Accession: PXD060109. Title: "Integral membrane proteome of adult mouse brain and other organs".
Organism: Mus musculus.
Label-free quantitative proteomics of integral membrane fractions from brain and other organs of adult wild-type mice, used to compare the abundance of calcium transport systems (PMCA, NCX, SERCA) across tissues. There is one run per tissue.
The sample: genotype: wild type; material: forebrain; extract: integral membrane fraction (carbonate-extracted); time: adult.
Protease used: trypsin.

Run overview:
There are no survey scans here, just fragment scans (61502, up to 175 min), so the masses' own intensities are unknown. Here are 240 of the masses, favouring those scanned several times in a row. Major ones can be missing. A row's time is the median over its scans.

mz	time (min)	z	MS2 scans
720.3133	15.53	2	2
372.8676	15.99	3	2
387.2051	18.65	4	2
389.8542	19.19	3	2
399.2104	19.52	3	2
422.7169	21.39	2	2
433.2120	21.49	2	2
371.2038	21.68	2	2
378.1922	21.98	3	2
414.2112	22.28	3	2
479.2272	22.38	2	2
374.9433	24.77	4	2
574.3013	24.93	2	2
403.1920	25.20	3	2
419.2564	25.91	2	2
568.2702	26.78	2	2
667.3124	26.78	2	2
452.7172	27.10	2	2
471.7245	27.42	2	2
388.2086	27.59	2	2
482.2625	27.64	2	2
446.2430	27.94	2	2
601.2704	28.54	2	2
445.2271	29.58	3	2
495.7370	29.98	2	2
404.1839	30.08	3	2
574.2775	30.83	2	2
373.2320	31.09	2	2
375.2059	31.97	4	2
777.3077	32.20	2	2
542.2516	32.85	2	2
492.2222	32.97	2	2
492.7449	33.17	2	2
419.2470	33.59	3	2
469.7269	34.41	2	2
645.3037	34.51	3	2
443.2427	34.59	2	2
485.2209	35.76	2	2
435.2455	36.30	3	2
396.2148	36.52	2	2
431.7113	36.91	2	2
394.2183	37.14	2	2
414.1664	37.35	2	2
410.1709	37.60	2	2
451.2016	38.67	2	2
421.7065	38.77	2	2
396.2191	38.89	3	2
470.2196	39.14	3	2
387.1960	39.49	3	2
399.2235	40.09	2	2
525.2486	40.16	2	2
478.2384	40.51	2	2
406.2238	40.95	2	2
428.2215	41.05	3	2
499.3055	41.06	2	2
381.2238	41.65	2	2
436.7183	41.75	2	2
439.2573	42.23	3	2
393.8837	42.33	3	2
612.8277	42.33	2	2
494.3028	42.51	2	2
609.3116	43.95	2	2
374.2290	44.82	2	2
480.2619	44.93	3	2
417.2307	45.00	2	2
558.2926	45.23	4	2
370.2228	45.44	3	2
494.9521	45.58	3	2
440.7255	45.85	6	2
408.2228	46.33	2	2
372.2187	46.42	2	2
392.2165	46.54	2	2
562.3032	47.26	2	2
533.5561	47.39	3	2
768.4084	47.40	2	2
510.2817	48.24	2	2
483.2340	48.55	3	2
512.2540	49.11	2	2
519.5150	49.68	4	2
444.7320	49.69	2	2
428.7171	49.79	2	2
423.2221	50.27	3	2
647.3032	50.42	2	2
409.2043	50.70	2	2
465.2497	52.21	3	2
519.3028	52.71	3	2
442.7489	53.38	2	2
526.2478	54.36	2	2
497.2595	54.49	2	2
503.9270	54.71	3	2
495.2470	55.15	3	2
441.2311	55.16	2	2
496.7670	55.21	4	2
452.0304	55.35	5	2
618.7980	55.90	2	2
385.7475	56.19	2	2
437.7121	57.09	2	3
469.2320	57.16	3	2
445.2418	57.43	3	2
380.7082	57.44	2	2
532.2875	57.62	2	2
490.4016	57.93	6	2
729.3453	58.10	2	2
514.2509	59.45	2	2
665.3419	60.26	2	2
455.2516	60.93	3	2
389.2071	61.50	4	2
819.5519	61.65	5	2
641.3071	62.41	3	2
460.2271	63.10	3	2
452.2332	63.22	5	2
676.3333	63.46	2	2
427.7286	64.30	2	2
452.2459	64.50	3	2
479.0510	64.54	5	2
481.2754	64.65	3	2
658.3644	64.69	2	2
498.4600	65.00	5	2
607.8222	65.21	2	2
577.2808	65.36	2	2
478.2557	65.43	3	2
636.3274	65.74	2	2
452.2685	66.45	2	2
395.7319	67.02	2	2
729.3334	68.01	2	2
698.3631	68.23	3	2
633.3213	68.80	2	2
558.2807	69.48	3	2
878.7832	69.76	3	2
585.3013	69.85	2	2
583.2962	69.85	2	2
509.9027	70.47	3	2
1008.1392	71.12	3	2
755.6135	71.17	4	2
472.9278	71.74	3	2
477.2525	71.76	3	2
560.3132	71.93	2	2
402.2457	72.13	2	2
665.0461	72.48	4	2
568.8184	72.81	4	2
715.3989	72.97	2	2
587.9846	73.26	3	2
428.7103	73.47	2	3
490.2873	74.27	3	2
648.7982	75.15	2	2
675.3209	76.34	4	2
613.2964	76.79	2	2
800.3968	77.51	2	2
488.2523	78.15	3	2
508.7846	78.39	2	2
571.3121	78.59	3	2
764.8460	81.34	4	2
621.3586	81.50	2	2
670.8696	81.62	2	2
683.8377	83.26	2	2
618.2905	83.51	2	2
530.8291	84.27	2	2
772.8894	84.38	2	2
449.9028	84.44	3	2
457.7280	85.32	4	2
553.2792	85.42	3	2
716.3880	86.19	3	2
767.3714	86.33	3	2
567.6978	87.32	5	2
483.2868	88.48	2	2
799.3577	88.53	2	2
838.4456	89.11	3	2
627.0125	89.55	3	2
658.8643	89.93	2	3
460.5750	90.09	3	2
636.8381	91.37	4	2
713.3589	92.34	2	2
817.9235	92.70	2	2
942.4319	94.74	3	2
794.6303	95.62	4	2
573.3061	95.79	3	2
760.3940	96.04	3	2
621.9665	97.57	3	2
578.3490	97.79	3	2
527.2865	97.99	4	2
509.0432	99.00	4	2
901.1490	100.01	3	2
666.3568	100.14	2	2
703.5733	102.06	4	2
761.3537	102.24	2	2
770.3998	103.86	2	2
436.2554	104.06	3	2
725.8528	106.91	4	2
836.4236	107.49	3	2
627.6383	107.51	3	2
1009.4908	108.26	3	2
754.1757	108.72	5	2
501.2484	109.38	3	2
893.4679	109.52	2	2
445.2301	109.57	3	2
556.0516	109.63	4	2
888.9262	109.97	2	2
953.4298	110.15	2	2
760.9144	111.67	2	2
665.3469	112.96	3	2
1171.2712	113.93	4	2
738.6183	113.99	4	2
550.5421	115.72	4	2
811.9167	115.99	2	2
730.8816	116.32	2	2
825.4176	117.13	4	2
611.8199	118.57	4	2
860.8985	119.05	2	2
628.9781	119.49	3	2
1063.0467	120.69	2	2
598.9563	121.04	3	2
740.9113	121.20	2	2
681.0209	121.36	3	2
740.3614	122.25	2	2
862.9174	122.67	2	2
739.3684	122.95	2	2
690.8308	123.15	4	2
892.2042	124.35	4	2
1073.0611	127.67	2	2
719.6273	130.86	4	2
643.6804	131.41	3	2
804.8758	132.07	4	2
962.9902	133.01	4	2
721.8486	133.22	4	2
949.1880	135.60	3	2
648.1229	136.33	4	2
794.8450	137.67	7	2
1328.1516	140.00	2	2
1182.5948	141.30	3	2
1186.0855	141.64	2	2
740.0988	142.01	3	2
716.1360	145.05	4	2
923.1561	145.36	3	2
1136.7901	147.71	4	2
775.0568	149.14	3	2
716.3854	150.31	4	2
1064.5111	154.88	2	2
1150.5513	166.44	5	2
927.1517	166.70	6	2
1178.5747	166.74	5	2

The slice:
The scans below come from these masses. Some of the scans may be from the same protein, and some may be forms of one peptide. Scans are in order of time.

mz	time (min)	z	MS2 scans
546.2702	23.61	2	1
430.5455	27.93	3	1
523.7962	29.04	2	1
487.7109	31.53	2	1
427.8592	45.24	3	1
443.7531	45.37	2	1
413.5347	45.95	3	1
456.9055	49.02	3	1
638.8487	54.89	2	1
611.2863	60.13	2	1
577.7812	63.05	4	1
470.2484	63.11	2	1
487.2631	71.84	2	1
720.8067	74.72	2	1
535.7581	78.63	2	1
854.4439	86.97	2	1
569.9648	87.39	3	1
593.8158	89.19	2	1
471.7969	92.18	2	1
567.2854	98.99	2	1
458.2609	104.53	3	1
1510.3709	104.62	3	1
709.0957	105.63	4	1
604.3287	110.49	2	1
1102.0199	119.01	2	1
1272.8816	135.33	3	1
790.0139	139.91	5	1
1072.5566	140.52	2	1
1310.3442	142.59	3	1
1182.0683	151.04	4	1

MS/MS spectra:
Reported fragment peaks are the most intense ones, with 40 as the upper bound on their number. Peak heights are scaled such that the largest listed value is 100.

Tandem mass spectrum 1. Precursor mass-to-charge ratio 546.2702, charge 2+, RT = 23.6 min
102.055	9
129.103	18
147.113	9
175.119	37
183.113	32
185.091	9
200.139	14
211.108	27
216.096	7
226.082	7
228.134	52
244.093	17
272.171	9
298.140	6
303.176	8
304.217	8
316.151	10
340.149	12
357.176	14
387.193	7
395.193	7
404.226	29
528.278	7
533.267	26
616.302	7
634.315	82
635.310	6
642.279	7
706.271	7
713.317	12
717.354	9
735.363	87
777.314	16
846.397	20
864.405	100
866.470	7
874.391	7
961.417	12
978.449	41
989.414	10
Peptide candidates: {"LNETTETQR": "99%"}
Matched peaks:
  864.405 y7
  735.363 y6
  634.315 y5
  228.134 b2
  978.449 y8
  175.119 y1
  404.226 y3
  211.108 b2-NH3
  533.267 y4
  846.397 y7-H2O
  244.093 int. NE
  200.139 a2
  357.176 b3
  340.149 b3-NH3
  961.417 y8-NH3
  717.354 y6-H2O
  102.055 immonium E
  303.176 y2
  226.082 int. NE-H2O
  216.096 int. NE-CO
  616.302 y5-H2O

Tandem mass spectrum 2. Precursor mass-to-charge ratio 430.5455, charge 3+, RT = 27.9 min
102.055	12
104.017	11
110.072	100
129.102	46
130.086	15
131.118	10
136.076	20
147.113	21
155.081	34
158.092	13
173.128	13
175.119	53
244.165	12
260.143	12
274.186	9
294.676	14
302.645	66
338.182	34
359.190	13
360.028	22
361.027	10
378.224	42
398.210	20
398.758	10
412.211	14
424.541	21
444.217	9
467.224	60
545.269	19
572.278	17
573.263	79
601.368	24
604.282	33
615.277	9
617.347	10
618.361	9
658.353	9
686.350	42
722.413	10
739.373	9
Peptide candidates: {"ASREEIHEYR": "99%"}
Matched peaks:
  110.072 immonium H
  573.263 b5
  302.645 y4²⁺
  467.224 y3
  175.119 y1
  686.350 b6
  338.182 y2
  604.282 y4
  424.541 parent-H2O³⁺
  136.076 immonium Y
  545.269 a5
  412.211 b7²⁺
  359.190 y5²⁺
  158.092 b3²⁺
  102.055 immonium E
  658.353 a6
  444.217 b4

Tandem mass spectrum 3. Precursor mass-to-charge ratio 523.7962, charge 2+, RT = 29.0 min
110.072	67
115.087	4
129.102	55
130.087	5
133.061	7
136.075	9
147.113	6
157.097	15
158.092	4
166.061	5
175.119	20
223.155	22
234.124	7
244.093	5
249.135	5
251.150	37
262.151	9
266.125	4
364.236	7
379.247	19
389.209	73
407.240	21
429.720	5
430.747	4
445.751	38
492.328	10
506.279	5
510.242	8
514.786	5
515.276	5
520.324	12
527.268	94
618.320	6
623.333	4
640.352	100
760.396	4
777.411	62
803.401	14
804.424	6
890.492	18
Peptide candidates: {"GVLHLHQSR": "99%"}
Matched peaks:
  640.352 y5
  527.268 y4
  389.209 y6²⁺
  110.072 immonium H
  777.411 y6
  129.102 a2
  445.751 y7²⁺
  251.150 int. LH
  223.155 int. LH-CO
  407.240 b4
  175.119 y1
  379.247 a4
  890.492 y7
  157.097 b2
  520.324 b5
  492.328 a5
  262.151 y2
  510.242 y4-NH3
  364.236 int. LHL
  514.786 parent-H2O²⁺
  158.092 y1-NH3
  266.125 int. HQ

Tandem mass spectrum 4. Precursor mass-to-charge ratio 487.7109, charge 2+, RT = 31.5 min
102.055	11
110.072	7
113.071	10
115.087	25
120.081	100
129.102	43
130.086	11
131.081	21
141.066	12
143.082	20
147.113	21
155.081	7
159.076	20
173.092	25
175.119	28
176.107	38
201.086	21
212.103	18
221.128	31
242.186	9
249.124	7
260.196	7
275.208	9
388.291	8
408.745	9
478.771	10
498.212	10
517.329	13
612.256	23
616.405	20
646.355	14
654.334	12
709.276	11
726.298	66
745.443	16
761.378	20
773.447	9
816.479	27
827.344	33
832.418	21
Peptide candidates: {"FTNNC(+57.02)YR": "99%"}
Matched peaks:
  120.081 immonium F
  726.298 y5
  827.344 y6
  221.128 a2
  175.119 y1
  612.256 y4
  709.276 y5-NH3
  498.212 y3
  249.124 b2

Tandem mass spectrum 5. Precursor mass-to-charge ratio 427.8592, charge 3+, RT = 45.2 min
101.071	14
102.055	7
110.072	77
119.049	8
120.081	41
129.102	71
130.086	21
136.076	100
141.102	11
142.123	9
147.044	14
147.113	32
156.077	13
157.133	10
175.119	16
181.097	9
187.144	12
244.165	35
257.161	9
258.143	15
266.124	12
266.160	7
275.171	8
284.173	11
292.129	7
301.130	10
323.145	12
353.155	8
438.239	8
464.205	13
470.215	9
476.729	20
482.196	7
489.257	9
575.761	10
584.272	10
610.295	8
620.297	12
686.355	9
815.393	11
Peptide candidates: {"HQGFSDYYHK": "99%"}
Matched peaks:
  136.076 immonium Y
  110.072 immonium H
  129.102 y1-H2O
  120.081 immonium F
  147.113 y1
  130.086 y1-NH3
  101.071 immonium Q
  323.145 b3
  266.124 b2
  284.173 y2
  301.130 int. YH
  470.215 b4
  610.295 y4
  266.160 y2-H2O
  292.129 int. GFS

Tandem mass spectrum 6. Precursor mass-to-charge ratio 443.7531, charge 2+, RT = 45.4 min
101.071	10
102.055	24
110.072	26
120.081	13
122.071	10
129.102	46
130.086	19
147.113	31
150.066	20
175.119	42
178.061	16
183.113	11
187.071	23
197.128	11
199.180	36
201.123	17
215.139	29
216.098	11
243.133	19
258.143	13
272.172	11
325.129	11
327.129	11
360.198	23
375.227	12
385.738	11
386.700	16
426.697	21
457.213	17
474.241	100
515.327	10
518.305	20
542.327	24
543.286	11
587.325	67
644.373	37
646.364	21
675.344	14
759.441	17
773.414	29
Peptide candidates: {"IEEVIQR": "45%", "IEEVLQR": "45%"}
Matched peaks (first sequence):
  175.119 y1
  644.373 y5
  215.139 a2
  773.414 y6
  102.055 immonium E
  243.133 b2
  515.327 y4
  101.071 immonium Q

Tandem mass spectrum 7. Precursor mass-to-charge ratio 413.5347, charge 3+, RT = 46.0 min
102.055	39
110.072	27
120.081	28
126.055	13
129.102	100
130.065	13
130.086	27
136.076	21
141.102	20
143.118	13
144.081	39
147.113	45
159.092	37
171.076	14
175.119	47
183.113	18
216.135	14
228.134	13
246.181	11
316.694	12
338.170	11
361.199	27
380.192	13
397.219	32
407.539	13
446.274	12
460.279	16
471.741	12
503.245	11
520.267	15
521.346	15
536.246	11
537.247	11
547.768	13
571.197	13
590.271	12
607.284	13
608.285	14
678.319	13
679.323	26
Peptide candidates: {"QSEEDEFKVK": "90%"}
Matched peaks:
  129.102 y1-H2O
  147.113 y1
  102.055 immonium E
  120.081 immonium F
  130.086 y1-NH3
  521.346 y4
  407.539 parent-H2O³⁺
  571.197 b5-H2O
  316.694 y5-H2O²⁺
  246.181 y2
  503.245 y8-H2O²⁺

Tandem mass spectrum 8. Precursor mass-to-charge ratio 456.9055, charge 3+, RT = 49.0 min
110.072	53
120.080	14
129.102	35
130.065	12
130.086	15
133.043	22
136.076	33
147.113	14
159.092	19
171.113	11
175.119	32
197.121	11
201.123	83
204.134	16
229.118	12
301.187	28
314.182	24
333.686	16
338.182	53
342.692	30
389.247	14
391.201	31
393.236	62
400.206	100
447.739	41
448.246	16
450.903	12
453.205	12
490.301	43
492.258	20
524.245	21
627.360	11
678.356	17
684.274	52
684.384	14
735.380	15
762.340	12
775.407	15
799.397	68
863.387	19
Peptide candidates: {"RVHLTEDQWGK": "99%"}
Matched peaks:
  393.236 b3
  110.072 immonium H
  129.102 y1-H2O
  159.092 immonium W
  863.387 y7
  204.134 y2
  130.086 y1-NH3
  147.113 y1
  120.080 b2-NH3²⁺
  450.903 parent-H2O³⁺
  762.340 y6
  197.121 b3²⁺

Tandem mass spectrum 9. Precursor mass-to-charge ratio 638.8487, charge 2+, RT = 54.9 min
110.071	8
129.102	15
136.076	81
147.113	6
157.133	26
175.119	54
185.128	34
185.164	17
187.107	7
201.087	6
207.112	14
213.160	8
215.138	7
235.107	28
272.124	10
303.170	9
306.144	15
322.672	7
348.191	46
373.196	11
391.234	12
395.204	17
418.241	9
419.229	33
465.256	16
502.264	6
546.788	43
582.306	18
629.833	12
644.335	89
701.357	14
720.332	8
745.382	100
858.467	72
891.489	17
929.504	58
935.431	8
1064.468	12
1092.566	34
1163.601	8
Peptide candidates: {"LAYAITPEKDR": "99%"}
Matched peaks:
  745.382 y6
  644.335 y5
  136.076 immonium Y
  858.467 y7
  929.504 y8
  175.119 y1
  348.191 b3
  546.788 y9²⁺
  1092.566 y9
  185.128 b2
  419.229 b4
  235.107 int. AY
  157.133 a2
  582.306 y10²⁺
  465.256 y8²⁺
  306.144 int. AYA
  207.112 int. AY-CO
  391.234 a4
  373.196 y6²⁺
  418.241 y3
  1163.601 y10
  322.672 y5²⁺
  215.138 int. IT

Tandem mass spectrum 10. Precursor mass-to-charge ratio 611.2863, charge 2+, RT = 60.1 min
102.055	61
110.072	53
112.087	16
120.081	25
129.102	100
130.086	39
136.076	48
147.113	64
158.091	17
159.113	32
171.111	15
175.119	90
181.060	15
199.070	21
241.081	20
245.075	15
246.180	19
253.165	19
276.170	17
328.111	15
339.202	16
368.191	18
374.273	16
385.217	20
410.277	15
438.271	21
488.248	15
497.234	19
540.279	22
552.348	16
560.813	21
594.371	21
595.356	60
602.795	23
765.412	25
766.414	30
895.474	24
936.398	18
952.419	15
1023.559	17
Peptide candidates: {"(-17.03)-QSEEDEFKVK": "99%"}
Matched peaks:
  129.102 y1-H2O
  147.113 y1
  102.055 immonium E
  130.086 y1-NH3
  120.081 immonium F
  765.412 y6
  199.070 b2
  246.180 y2
  374.273 y3
  181.060 b2-H2O
  328.111 b3

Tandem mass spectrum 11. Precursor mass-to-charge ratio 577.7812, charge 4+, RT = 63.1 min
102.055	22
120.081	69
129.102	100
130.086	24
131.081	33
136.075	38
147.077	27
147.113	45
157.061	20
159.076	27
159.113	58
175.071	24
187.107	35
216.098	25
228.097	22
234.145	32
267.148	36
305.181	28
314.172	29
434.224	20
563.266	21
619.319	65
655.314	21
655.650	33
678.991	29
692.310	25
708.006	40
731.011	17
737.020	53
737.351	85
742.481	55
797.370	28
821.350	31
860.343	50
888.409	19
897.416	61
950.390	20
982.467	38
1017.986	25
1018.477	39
Peptide candidates: {"VSSAGLSLKKEEEEEEEEASK": "99%"}
Matched peaks:
  129.102 y1-H2O
  737.351 y20³⁺ 13C
  897.416 y15²⁺
  159.113 a2
  737.020 y20³⁺
  147.113 y1
  708.006 y19³⁺
  982.467 y17²⁺
  187.107 b2
  131.081 int. SA-CO
  655.650 y17³⁺ 13C
  234.145 y2
  821.350 y7
  678.991 y18³⁺
  305.181 y3
  159.076 int. SA
  147.077 int. SS-CO
  216.098 int. SAG
  1017.986 y18²⁺
  692.310 y6
  130.086 y1-NH3
  175.071 int. SS
  102.055 immonium E
  655.314 y17³⁺
  563.266 y5
  950.390 y8
  434.224 y4
  157.061 int. SS-H2O
  888.409 y15-H2O²⁺

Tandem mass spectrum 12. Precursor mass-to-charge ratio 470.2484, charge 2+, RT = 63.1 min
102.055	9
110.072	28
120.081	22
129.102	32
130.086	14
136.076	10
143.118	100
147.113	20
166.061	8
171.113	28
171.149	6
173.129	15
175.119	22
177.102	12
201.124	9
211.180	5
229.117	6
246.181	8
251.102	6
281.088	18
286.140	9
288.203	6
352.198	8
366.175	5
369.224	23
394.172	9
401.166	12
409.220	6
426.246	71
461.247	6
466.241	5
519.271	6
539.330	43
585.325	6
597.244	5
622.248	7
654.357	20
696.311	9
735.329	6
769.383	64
Peptide candidates: {"GIDDLGPPR": "99%"}
Matched peaks:
  143.118 a2
  426.246 y4
  769.383 y7
  539.330 y5
  171.113 b2
  369.224 y3
  175.119 y1
  654.357 y6
  401.166 b4
  286.140 b3
  201.124 int. ID-CO
  352.198 y3-NH3
  461.247 parent-H2O²⁺
  409.220 y4-NH3
  229.117 int. ID

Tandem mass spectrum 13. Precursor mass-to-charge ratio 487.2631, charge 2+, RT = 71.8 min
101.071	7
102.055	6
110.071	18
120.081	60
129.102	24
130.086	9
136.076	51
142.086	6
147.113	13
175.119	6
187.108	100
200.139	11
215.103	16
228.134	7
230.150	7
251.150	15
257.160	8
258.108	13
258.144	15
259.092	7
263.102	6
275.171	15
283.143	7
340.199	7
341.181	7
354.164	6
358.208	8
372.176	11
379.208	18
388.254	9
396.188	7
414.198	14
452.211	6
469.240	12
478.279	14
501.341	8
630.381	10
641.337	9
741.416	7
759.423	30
Peptide candidates: {"DVEELIQK": "99%"}
Matched peaks:
  187.108 a2
  759.423 y6
  129.102 y1-H2O
  215.103 b2
  258.144 y2-NH3
  275.171 y2
  147.113 y1
  372.176 int. EEL
  630.381 y5
  388.254 y3
  130.086 y1-NH3
  257.160 y2-H2O
  501.341 y4
  101.071 immonium Q
  741.416 y6-H2O
  102.055 immonium E
  354.164 int. EEL-H2O

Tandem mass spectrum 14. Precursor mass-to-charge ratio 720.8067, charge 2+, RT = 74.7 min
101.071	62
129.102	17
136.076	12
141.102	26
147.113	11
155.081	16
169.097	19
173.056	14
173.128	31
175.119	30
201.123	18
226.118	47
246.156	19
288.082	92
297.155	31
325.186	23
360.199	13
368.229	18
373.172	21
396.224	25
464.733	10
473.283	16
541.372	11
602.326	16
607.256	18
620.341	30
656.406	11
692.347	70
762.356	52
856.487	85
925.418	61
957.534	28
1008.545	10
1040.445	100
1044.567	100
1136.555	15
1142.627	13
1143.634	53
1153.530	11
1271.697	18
Peptide candidates: not identified
Some peaks fit a peptide that may have been co-isolated: APQVSTPTLVEAAR (2+), giving b2 169.097, y1 175.119, y2 246.156, b3 297.155, b4 396.224, y8 856.487, y9 957.534, y10 1044.567, y11 1143.634, y12 1271.697

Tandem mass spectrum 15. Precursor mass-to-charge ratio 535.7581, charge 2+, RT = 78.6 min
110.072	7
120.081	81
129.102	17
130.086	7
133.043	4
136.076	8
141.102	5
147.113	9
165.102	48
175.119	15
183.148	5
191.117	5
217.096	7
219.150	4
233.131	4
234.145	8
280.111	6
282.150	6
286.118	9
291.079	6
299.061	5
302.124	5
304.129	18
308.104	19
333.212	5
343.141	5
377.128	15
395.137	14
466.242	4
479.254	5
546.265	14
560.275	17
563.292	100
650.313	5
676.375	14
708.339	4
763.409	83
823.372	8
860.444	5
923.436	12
Peptide candidates: {"FC(+57.02)SLPGSFR": "99%"}
Matched peaks:
  563.292 y5
  763.409 y7
  120.081 immonium F
  308.104 b2
  175.119 y1
  377.128 b3-H2O
  546.265 y5-NH3
  395.137 b3
  676.375 y6
  923.436 y8
  280.111 a2
  282.150 y5²⁺
  466.242 y4
  133.043 immonium C(cam)

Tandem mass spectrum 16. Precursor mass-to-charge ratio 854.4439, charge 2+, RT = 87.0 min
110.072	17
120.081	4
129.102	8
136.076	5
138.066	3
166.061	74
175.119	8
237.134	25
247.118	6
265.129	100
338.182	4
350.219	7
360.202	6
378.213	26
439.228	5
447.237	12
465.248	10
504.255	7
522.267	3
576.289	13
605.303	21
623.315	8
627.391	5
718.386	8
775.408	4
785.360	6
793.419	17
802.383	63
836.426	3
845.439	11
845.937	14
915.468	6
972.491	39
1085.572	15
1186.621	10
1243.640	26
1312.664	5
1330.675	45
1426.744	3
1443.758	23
Peptide candidates: {"DEKLHLVAPEELLSD": "90%"}
Matched peaks:
  802.383 y7
  972.491 y9
  1243.640 b11-H2O
  605.303 b5-H2O
  110.072 immonium H
  1085.572 y10
  845.937 parent-NH3²⁺
  576.289 y5
  845.439 parent-H2O²⁺
  718.386 b6-H2O
  623.315 b5
  350.219 int. HLV

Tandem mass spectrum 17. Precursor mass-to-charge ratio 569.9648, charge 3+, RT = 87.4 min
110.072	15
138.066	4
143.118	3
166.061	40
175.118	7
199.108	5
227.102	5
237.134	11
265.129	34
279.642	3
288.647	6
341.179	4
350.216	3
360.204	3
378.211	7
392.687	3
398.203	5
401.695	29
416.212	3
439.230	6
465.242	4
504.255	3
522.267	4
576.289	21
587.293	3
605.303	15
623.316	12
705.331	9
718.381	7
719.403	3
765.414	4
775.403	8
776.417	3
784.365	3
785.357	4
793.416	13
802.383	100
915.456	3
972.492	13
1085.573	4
The same neutral mass as scan 16, in a different charge state and at about the same time. Recurring here: scan 16's b5, y5, y7, y9 and y10.
Peptide candidates: {"DEKLHLVAPEELLSD": "90%"}
Matched peaks:
  802.383 y7
  576.289 y5
  110.072 immonium H
  605.303 b5-H2O
  972.492 y9
  623.316 b5
  705.331 y6
  199.108 int. PE-CO
  227.102 int. PE
  1085.573 y10

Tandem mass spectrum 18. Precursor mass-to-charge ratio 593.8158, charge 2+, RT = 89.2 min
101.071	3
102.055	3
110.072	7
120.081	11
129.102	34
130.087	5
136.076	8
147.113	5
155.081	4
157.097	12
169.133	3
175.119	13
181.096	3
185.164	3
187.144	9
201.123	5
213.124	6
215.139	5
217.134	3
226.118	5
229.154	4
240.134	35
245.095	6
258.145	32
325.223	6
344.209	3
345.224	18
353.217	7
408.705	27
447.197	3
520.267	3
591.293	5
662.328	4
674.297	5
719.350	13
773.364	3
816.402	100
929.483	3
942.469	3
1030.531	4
Peptide candidates: {"GVTLPGAMDGIR": "99%"}
Matched peaks:
  816.402 y8
  240.134 b3-H2O
  129.102 a2
  258.145 b3
  408.705 y8²⁺
  345.224 y3
  719.350 y7
  175.119 y1
  157.097 b2
  187.144 int. TL-CO
  353.217 b4-H2O
  226.118 int. PGA
  215.139 int. TL
  201.123 int. VT
  591.293 y5
  1030.531 y10
  662.328 y6
  155.081 int. PG
  929.483 y9

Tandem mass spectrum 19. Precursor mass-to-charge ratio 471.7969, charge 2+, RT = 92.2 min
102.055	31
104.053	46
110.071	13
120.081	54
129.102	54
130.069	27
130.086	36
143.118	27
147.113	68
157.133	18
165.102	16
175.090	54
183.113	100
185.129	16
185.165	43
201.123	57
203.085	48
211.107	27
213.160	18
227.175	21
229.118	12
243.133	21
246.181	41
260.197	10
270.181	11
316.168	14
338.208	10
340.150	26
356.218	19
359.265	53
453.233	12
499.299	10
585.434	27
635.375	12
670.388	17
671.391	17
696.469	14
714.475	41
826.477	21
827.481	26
Peptide candidates: {"EVELILVK": "99%"}
Matched peaks:
  147.113 y1
  201.123 a2
  129.102 y1-H2O
  359.265 y3
  246.181 y2
  714.475 y6
  130.086 y1-NH3
  102.055 a1
  585.434 y5
  211.107 b2-H2O
  340.150 b3-H2O
  356.218 int. ELI
  696.469 y6-H2O
  453.233 b4-H2O
  229.118 b2
  338.208 int. ELI-H2O

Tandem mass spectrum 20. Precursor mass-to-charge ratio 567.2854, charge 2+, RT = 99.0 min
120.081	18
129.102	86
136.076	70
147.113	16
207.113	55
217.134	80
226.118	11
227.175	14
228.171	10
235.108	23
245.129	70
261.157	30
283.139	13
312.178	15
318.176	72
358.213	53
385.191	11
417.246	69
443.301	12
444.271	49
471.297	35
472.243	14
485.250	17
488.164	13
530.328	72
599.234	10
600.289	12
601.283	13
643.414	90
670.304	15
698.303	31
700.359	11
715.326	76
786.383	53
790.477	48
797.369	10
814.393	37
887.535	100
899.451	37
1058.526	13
Peptide candidates: {"AYLSVDFYR": "98%"}
Matched peaks:
  136.076 immonium Y
  207.113 a2
  786.383 y6
  899.451 y7
  235.108 b2
  120.081 immonium F
  485.250 y3
  600.289 y4
Likely interfering peptide: VKEDENVPFLLVGNK (3+), giving y1 147.113, b2 228.171, y2 261.157, y3 318.176, y4 417.246, b4 472.243, y5 530.328, b5 601.283, y6 643.414, b6 715.326, b7 814.393, y8 887.535

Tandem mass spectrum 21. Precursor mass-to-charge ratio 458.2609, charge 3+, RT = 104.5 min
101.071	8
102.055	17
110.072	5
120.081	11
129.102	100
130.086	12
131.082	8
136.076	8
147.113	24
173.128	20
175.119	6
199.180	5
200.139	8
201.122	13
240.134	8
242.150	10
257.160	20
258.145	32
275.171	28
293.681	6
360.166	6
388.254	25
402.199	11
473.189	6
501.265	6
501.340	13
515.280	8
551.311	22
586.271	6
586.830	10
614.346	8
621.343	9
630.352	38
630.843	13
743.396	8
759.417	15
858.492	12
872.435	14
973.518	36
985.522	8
Relative to scan 13, this peptide measures about 399.25 Da heavier. Recurring here: scan 13's y1, y2, y3, y4 and y6. Shifted by that mass: scan 13's b2 to 614.346 (b6 here).
Peptide candidates: {"LSAKDVEELIQK": "99%"}
Matched peaks:
  129.102 y1-H2O
  630.352 y11²⁺
  973.518 y8
  258.145 b5²⁺
  275.171 y2
  388.254 y3
  147.113 y1
  551.311 y9²⁺
  257.160 y2-H2O
  173.128 a2
  102.055 immonium E
  759.417 y6
  872.435 b8
  201.122 b2
  501.340 y4
  858.492 y7
  130.086 y1-NH3
  402.199 int. SAKD
  586.830 y10²⁺
  242.150 int. IQ
  621.343 y11-H2O²⁺
  743.396 b7
  614.346 b6
  200.139 int. AK
  985.522 b9
  515.280 b5
  101.071 immonium Q
  473.189 int. DVEE

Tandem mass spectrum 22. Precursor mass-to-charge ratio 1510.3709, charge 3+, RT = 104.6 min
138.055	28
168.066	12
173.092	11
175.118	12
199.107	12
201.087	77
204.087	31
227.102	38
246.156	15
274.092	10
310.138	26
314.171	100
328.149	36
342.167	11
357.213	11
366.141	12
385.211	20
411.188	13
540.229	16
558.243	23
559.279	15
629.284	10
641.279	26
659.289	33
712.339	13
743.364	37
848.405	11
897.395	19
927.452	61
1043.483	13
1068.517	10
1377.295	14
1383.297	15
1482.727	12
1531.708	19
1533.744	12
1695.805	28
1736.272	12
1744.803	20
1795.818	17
Peptide candidates: unidentified

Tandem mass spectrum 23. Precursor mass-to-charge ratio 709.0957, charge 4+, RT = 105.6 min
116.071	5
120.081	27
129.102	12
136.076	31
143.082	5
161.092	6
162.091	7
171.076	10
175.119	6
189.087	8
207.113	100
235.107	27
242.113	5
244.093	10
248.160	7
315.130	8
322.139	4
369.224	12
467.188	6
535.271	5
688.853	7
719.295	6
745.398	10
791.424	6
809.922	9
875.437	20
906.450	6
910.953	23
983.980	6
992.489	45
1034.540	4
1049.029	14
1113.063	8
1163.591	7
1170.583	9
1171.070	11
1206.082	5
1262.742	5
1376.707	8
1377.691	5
Peptide candidates: {"SFSTADGAIYAMEINVEKDKQTGETK": "99%"}
Matched peaks:
  207.113 a2
  992.489 y17²⁺
  136.076 immonium Y
  120.081 immonium F
  235.107 b2
  910.953 y16²⁺
  875.437 y15²⁺
  1049.029 y18²⁺
  129.102 y1-H2O
  171.076 int. ST-H2O
  745.398 y13²⁺
  244.093 int. ADG
  809.922 y14²⁺
  1170.583 y21²⁺
  315.130 int. ADGA
  1113.063 y20²⁺
  1376.707 y12
  189.087 int. ST
  688.853 y12²⁺
  248.160 y2
  1163.591 y10
  983.980 y17-NH3²⁺
  161.092 int. ST-CO
  906.450 y8
  719.295 b8-H2O
  791.424 y7
  1206.082 y22²⁺
  116.071 y2-NH3²⁺
  535.271 y5
  1034.540 y9
  322.139 b3

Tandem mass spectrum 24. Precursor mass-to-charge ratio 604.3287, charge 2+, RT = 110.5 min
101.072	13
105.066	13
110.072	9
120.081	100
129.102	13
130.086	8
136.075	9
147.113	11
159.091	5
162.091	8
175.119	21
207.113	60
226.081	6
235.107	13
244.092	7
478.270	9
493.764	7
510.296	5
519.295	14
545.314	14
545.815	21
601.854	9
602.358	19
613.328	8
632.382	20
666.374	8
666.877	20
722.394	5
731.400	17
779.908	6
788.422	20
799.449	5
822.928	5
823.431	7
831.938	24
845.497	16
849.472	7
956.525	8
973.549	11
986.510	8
Peptide candidates: {"SFQNVLC(+57.02)LVK": "99%"}
Matched peaks:
  120.081 immonium F
  207.113 a2
  632.382 y5
  845.497 y7
  519.295 y4
  101.072 immonium Q
  129.102 y1-H2O
  235.107 b2
  973.549 y8
  147.113 y1
  956.525 y8-NH3
  130.086 y1-NH3

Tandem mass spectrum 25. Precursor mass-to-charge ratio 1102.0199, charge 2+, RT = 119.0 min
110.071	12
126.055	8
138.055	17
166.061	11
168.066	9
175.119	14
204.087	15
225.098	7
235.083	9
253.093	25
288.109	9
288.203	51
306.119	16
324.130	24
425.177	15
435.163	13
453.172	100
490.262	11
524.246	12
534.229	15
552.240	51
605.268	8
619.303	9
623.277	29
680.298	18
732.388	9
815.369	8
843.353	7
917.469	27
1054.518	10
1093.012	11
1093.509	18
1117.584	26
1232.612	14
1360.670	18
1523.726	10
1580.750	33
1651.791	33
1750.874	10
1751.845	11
Peptide candidates: {"(+27.99)-HSAEVAGYQDSIGQLESDLR": "90%"}
Matched peaks:
  453.172 b4
  288.203 y2
  552.240 b5
  1580.750 y14
  1651.791 y15
  623.277 b6
  917.469 y8
  1117.584 y10
  253.093 b2
  324.130 b3
  1093.509 parent-NH3²⁺
  1360.670 y12
  680.298 b7
  306.119 b3-H2O
  534.229 b5-H2O
  425.177 a4
  175.119 y1
  1232.612 y11
  435.163 b4-H2O
  110.071 immonium H
  524.246 a5
  166.061 b1
  1093.012 parent-H2O²⁺
  490.262 y4
  1750.874 y16
  1523.726 y13
  732.388 y6
  235.083 b2-H2O
  619.303 y5
  605.268 b6-H2O
  225.098 a2

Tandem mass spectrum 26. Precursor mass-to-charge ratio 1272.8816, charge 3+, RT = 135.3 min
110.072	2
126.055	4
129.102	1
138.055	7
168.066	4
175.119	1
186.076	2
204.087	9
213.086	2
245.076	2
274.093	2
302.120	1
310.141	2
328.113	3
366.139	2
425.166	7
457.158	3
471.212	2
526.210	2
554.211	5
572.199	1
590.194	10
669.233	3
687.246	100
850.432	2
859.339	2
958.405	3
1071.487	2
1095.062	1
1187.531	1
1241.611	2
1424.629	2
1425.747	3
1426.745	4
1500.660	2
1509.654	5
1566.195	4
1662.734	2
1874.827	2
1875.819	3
Peptide candidates: {"FWHDSDAVLGHFSYPDPSQWTDEELGIPPDDED": "90%"}
Matched peaks:
  687.246 y6
  590.194 y5
  425.166 int. PPDD
  554.211 int. PPDDE
  958.405 b8
  457.158 int. PDDE
  328.113 int. PDD
  669.233 y6-H2O
  1875.819 b16 13C
  110.072 immonium H
  310.141 int. PDP
  471.212 b3
  245.076 y2-H2O
  859.339 b7
  1874.827 b16
  213.086 int. PD
  1662.734 b14
  1071.487 b9

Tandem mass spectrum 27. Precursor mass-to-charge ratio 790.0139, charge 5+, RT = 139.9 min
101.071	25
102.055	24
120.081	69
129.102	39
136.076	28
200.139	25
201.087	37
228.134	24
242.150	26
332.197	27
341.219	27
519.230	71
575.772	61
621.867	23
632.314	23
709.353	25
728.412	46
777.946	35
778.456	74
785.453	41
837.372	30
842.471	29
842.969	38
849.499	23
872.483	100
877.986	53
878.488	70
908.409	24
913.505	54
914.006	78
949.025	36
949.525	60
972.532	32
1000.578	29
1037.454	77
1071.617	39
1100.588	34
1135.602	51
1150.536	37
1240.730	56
Peptide candidates: {"QVHDEEVAELLATLQASSQAAAEVDVAVAKPDLTSALR": "90%"}
Matched peaks:
  872.483 y8
  914.006 y18²⁺ 13C
  1037.454 b9
  519.230 b9²⁺
  878.488 y17²⁺ 13C
  575.772 b10²⁺
  949.525 y19²⁺ 13C
  913.505 y18²⁺
  877.986 y17²⁺
  1135.602 y23²⁺
  728.412 y14²⁺
  1071.617 y10
  842.969 y16²⁺ 13C
  201.087 int. AE
  1150.536 b10
  949.025 y19²⁺
  777.946 y15²⁺
  837.372 b7
  842.471 y16²⁺
  1000.578 y9
  341.219 int. VAVA
  242.150 int. LQ
  101.071 a1
  200.139 a2
  709.353 b13-H2O²⁺
  908.409 b8
  102.055 immonium E
  228.134 b2
  632.314 b11²⁺

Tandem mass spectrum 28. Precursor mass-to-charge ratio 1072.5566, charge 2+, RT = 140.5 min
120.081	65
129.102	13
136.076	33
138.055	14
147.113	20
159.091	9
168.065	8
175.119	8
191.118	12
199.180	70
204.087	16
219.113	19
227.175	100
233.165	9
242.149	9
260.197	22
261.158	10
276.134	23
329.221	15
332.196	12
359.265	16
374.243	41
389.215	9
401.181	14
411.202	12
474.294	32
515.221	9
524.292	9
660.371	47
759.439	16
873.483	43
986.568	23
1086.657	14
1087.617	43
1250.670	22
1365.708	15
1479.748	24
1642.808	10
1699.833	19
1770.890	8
Peptide candidates: {"LLFAGYNDYTINVWDVLK": "99%"}
Matched peaks:
  227.175 b2
  199.180 a2
  120.081 immonium F
  660.371 y5
  1087.617 y9
  873.483 y7
  374.243 b3
  136.076 immonium Y
  474.294 y4
  1479.748 y12
  276.134 int. FAG
  986.568 y8
  260.197 y2
  1250.670 y10
  147.113 y1
  219.113 int. FA
  1699.833 y14
  359.265 y3
  759.439 y6
  1365.708 y11
  401.181 int. VWD
  129.102 y1-H2O
  191.118 int. FA-CO
  332.196 int. LFA
  261.158 int. LF
  1642.808 y13
  233.165 int. LF-CO
  389.215 int. LFAG
  159.091 immonium W

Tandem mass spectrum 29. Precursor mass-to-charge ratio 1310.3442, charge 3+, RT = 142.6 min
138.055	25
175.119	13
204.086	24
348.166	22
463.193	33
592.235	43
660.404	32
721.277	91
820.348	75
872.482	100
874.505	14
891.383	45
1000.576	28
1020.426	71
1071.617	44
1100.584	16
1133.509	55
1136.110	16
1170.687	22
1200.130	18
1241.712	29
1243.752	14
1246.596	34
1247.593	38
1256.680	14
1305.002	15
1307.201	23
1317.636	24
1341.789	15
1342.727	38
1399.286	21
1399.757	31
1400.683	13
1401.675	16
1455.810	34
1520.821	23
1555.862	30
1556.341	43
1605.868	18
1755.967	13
Relative to scan 27, this peptide measures about 17.02 Da lighter. The peaks in common include that scan's y8, y9 and y10. Shifted by that mass: scan 27's b7 to 820.348, b8 to 891.383, b9 to 1020.426, b10 to 1133.509.
Peptide candidates: {"(-17.03)-QVHDEEVAELLATLQASSQAAAEVDVAVAKPDLTSALR": "90%"}
Matched peaks:
  872.482 y8
  721.277 b6
  820.348 b7
  1020.426 b9
  1133.509 b10
  891.383 b8
  1071.617 y10
  592.235 b5
  1247.593 b11 13C
  1455.810 y14
  1246.596 b11
  463.193 b4
  660.404 y6
  1241.712 y12
  1000.576 y9
  1317.636 b12
  348.166 b3
  1170.687 y11
  175.119 y1

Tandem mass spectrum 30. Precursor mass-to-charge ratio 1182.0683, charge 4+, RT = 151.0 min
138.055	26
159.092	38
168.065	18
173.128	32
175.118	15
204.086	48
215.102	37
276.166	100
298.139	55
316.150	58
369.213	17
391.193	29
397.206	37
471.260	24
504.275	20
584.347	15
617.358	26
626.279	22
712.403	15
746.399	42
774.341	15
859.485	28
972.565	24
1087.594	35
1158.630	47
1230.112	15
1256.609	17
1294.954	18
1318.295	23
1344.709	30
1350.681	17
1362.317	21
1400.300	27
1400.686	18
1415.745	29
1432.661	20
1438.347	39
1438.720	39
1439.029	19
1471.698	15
Peptide candidates: unknown

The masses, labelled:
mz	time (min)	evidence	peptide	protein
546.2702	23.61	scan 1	LNETTETQR	Sstr2
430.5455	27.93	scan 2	ASREEIHEYR	Ina
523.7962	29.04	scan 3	GVLHLHQSR	Slc6a3
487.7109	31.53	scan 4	FTNNC(+57.02)YR	Slc6a3
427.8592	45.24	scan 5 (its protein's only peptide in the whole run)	HQGFSDYYHK	Saraf (rests on one peptide)
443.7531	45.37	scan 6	IEEVIQR (I or L uncertain)	Utrn (or a close relative)
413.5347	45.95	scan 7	QSEEDEFKVK	Pakap (or a close relative)
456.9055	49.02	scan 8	RVHLTEDQWGK	Trim9
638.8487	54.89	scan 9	LAYAITPEKDR	Slc6a3
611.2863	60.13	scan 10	(-17.03)-QSEEDEFKVK	Pakap (or a close relative)
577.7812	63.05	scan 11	VSSAGLSLKKEEEEEEEEASK	Ina
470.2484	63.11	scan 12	GIDDLGPPR	Slc6a3
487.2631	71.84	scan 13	DVEELIQK	Pakap
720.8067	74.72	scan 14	unassigned	-
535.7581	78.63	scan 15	FC(+57.02)SLPGSFR	Slc6a3
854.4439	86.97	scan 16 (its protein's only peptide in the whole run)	DEKLHLVAPEELLSD	Tacc2 (rests on one peptide)
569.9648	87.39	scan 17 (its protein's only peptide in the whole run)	DEKLHLVAPEELLSD	Tacc2 (rests on one peptide)
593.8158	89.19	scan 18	GVTLPGAMDGIR	Slc6a3
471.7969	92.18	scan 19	EVELILVK	Slc6a3
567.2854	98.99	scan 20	AYLSVDFYR	Slc6a3
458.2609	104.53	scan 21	LSAKDVEELIQK	Pakap
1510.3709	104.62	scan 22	unassigned	-
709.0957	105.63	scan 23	SFSTADGAIYAMEINVEKDKQTGETK	Pakap
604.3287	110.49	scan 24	SFQNVLC(+57.02)LVK	Sstr2
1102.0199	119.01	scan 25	(+27.99)-HSAEVAGYQDSIGQLESDLR	Ina
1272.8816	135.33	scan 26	FWHDSDAVLGHFSYPDPSQWTDEELGIPPDDED	Ndufb2
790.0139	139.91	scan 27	QVHDEEVAELLATLQASSQAAAEVDVAVAKPDLTSALR	Ina
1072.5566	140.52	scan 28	LLFAGYNDYTINVWDVLK	Gnb5
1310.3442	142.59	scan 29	(-17.03)-QVHDEEVAELLATLQASSQAAAEVDVAVAKPDLTSALR	Ina
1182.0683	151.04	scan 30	unassigned	-

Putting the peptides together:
- Scans 1 and 24: 2 peptides of Somatostatin receptor type 2 (Sstr2, P30875). These scans cover residues 322-331 and 350-358 of its 369 residues.
- Scans 2, 11, 25, 27 and 29: 4 peptides of Alpha-internexin (Ina, P46660). These scans cover residues 229-266, 307-316, 347-366 and 439-459 of its 501 residues.
- Scans 3, 4, 9, 12, 15, 18, 19 and 20: 8 peptides of Sodium-dependent dopamine transporter (Slc6a3, Q61327). These scans cover residues 28-35, 219-236, 283-303, 337-343, 579-587 and 590-600 of its 619 residues.
- Scans 7, 10, 13, 21 and 23: 4 peptides of Isoform 7 of PALM2-AKAP2 fusion protein (Pakap, O54931-7). These scans cover residues 69-78, 125-150 and 194-205 of its 376 residues. 1 of the peptides could also come from a close relative.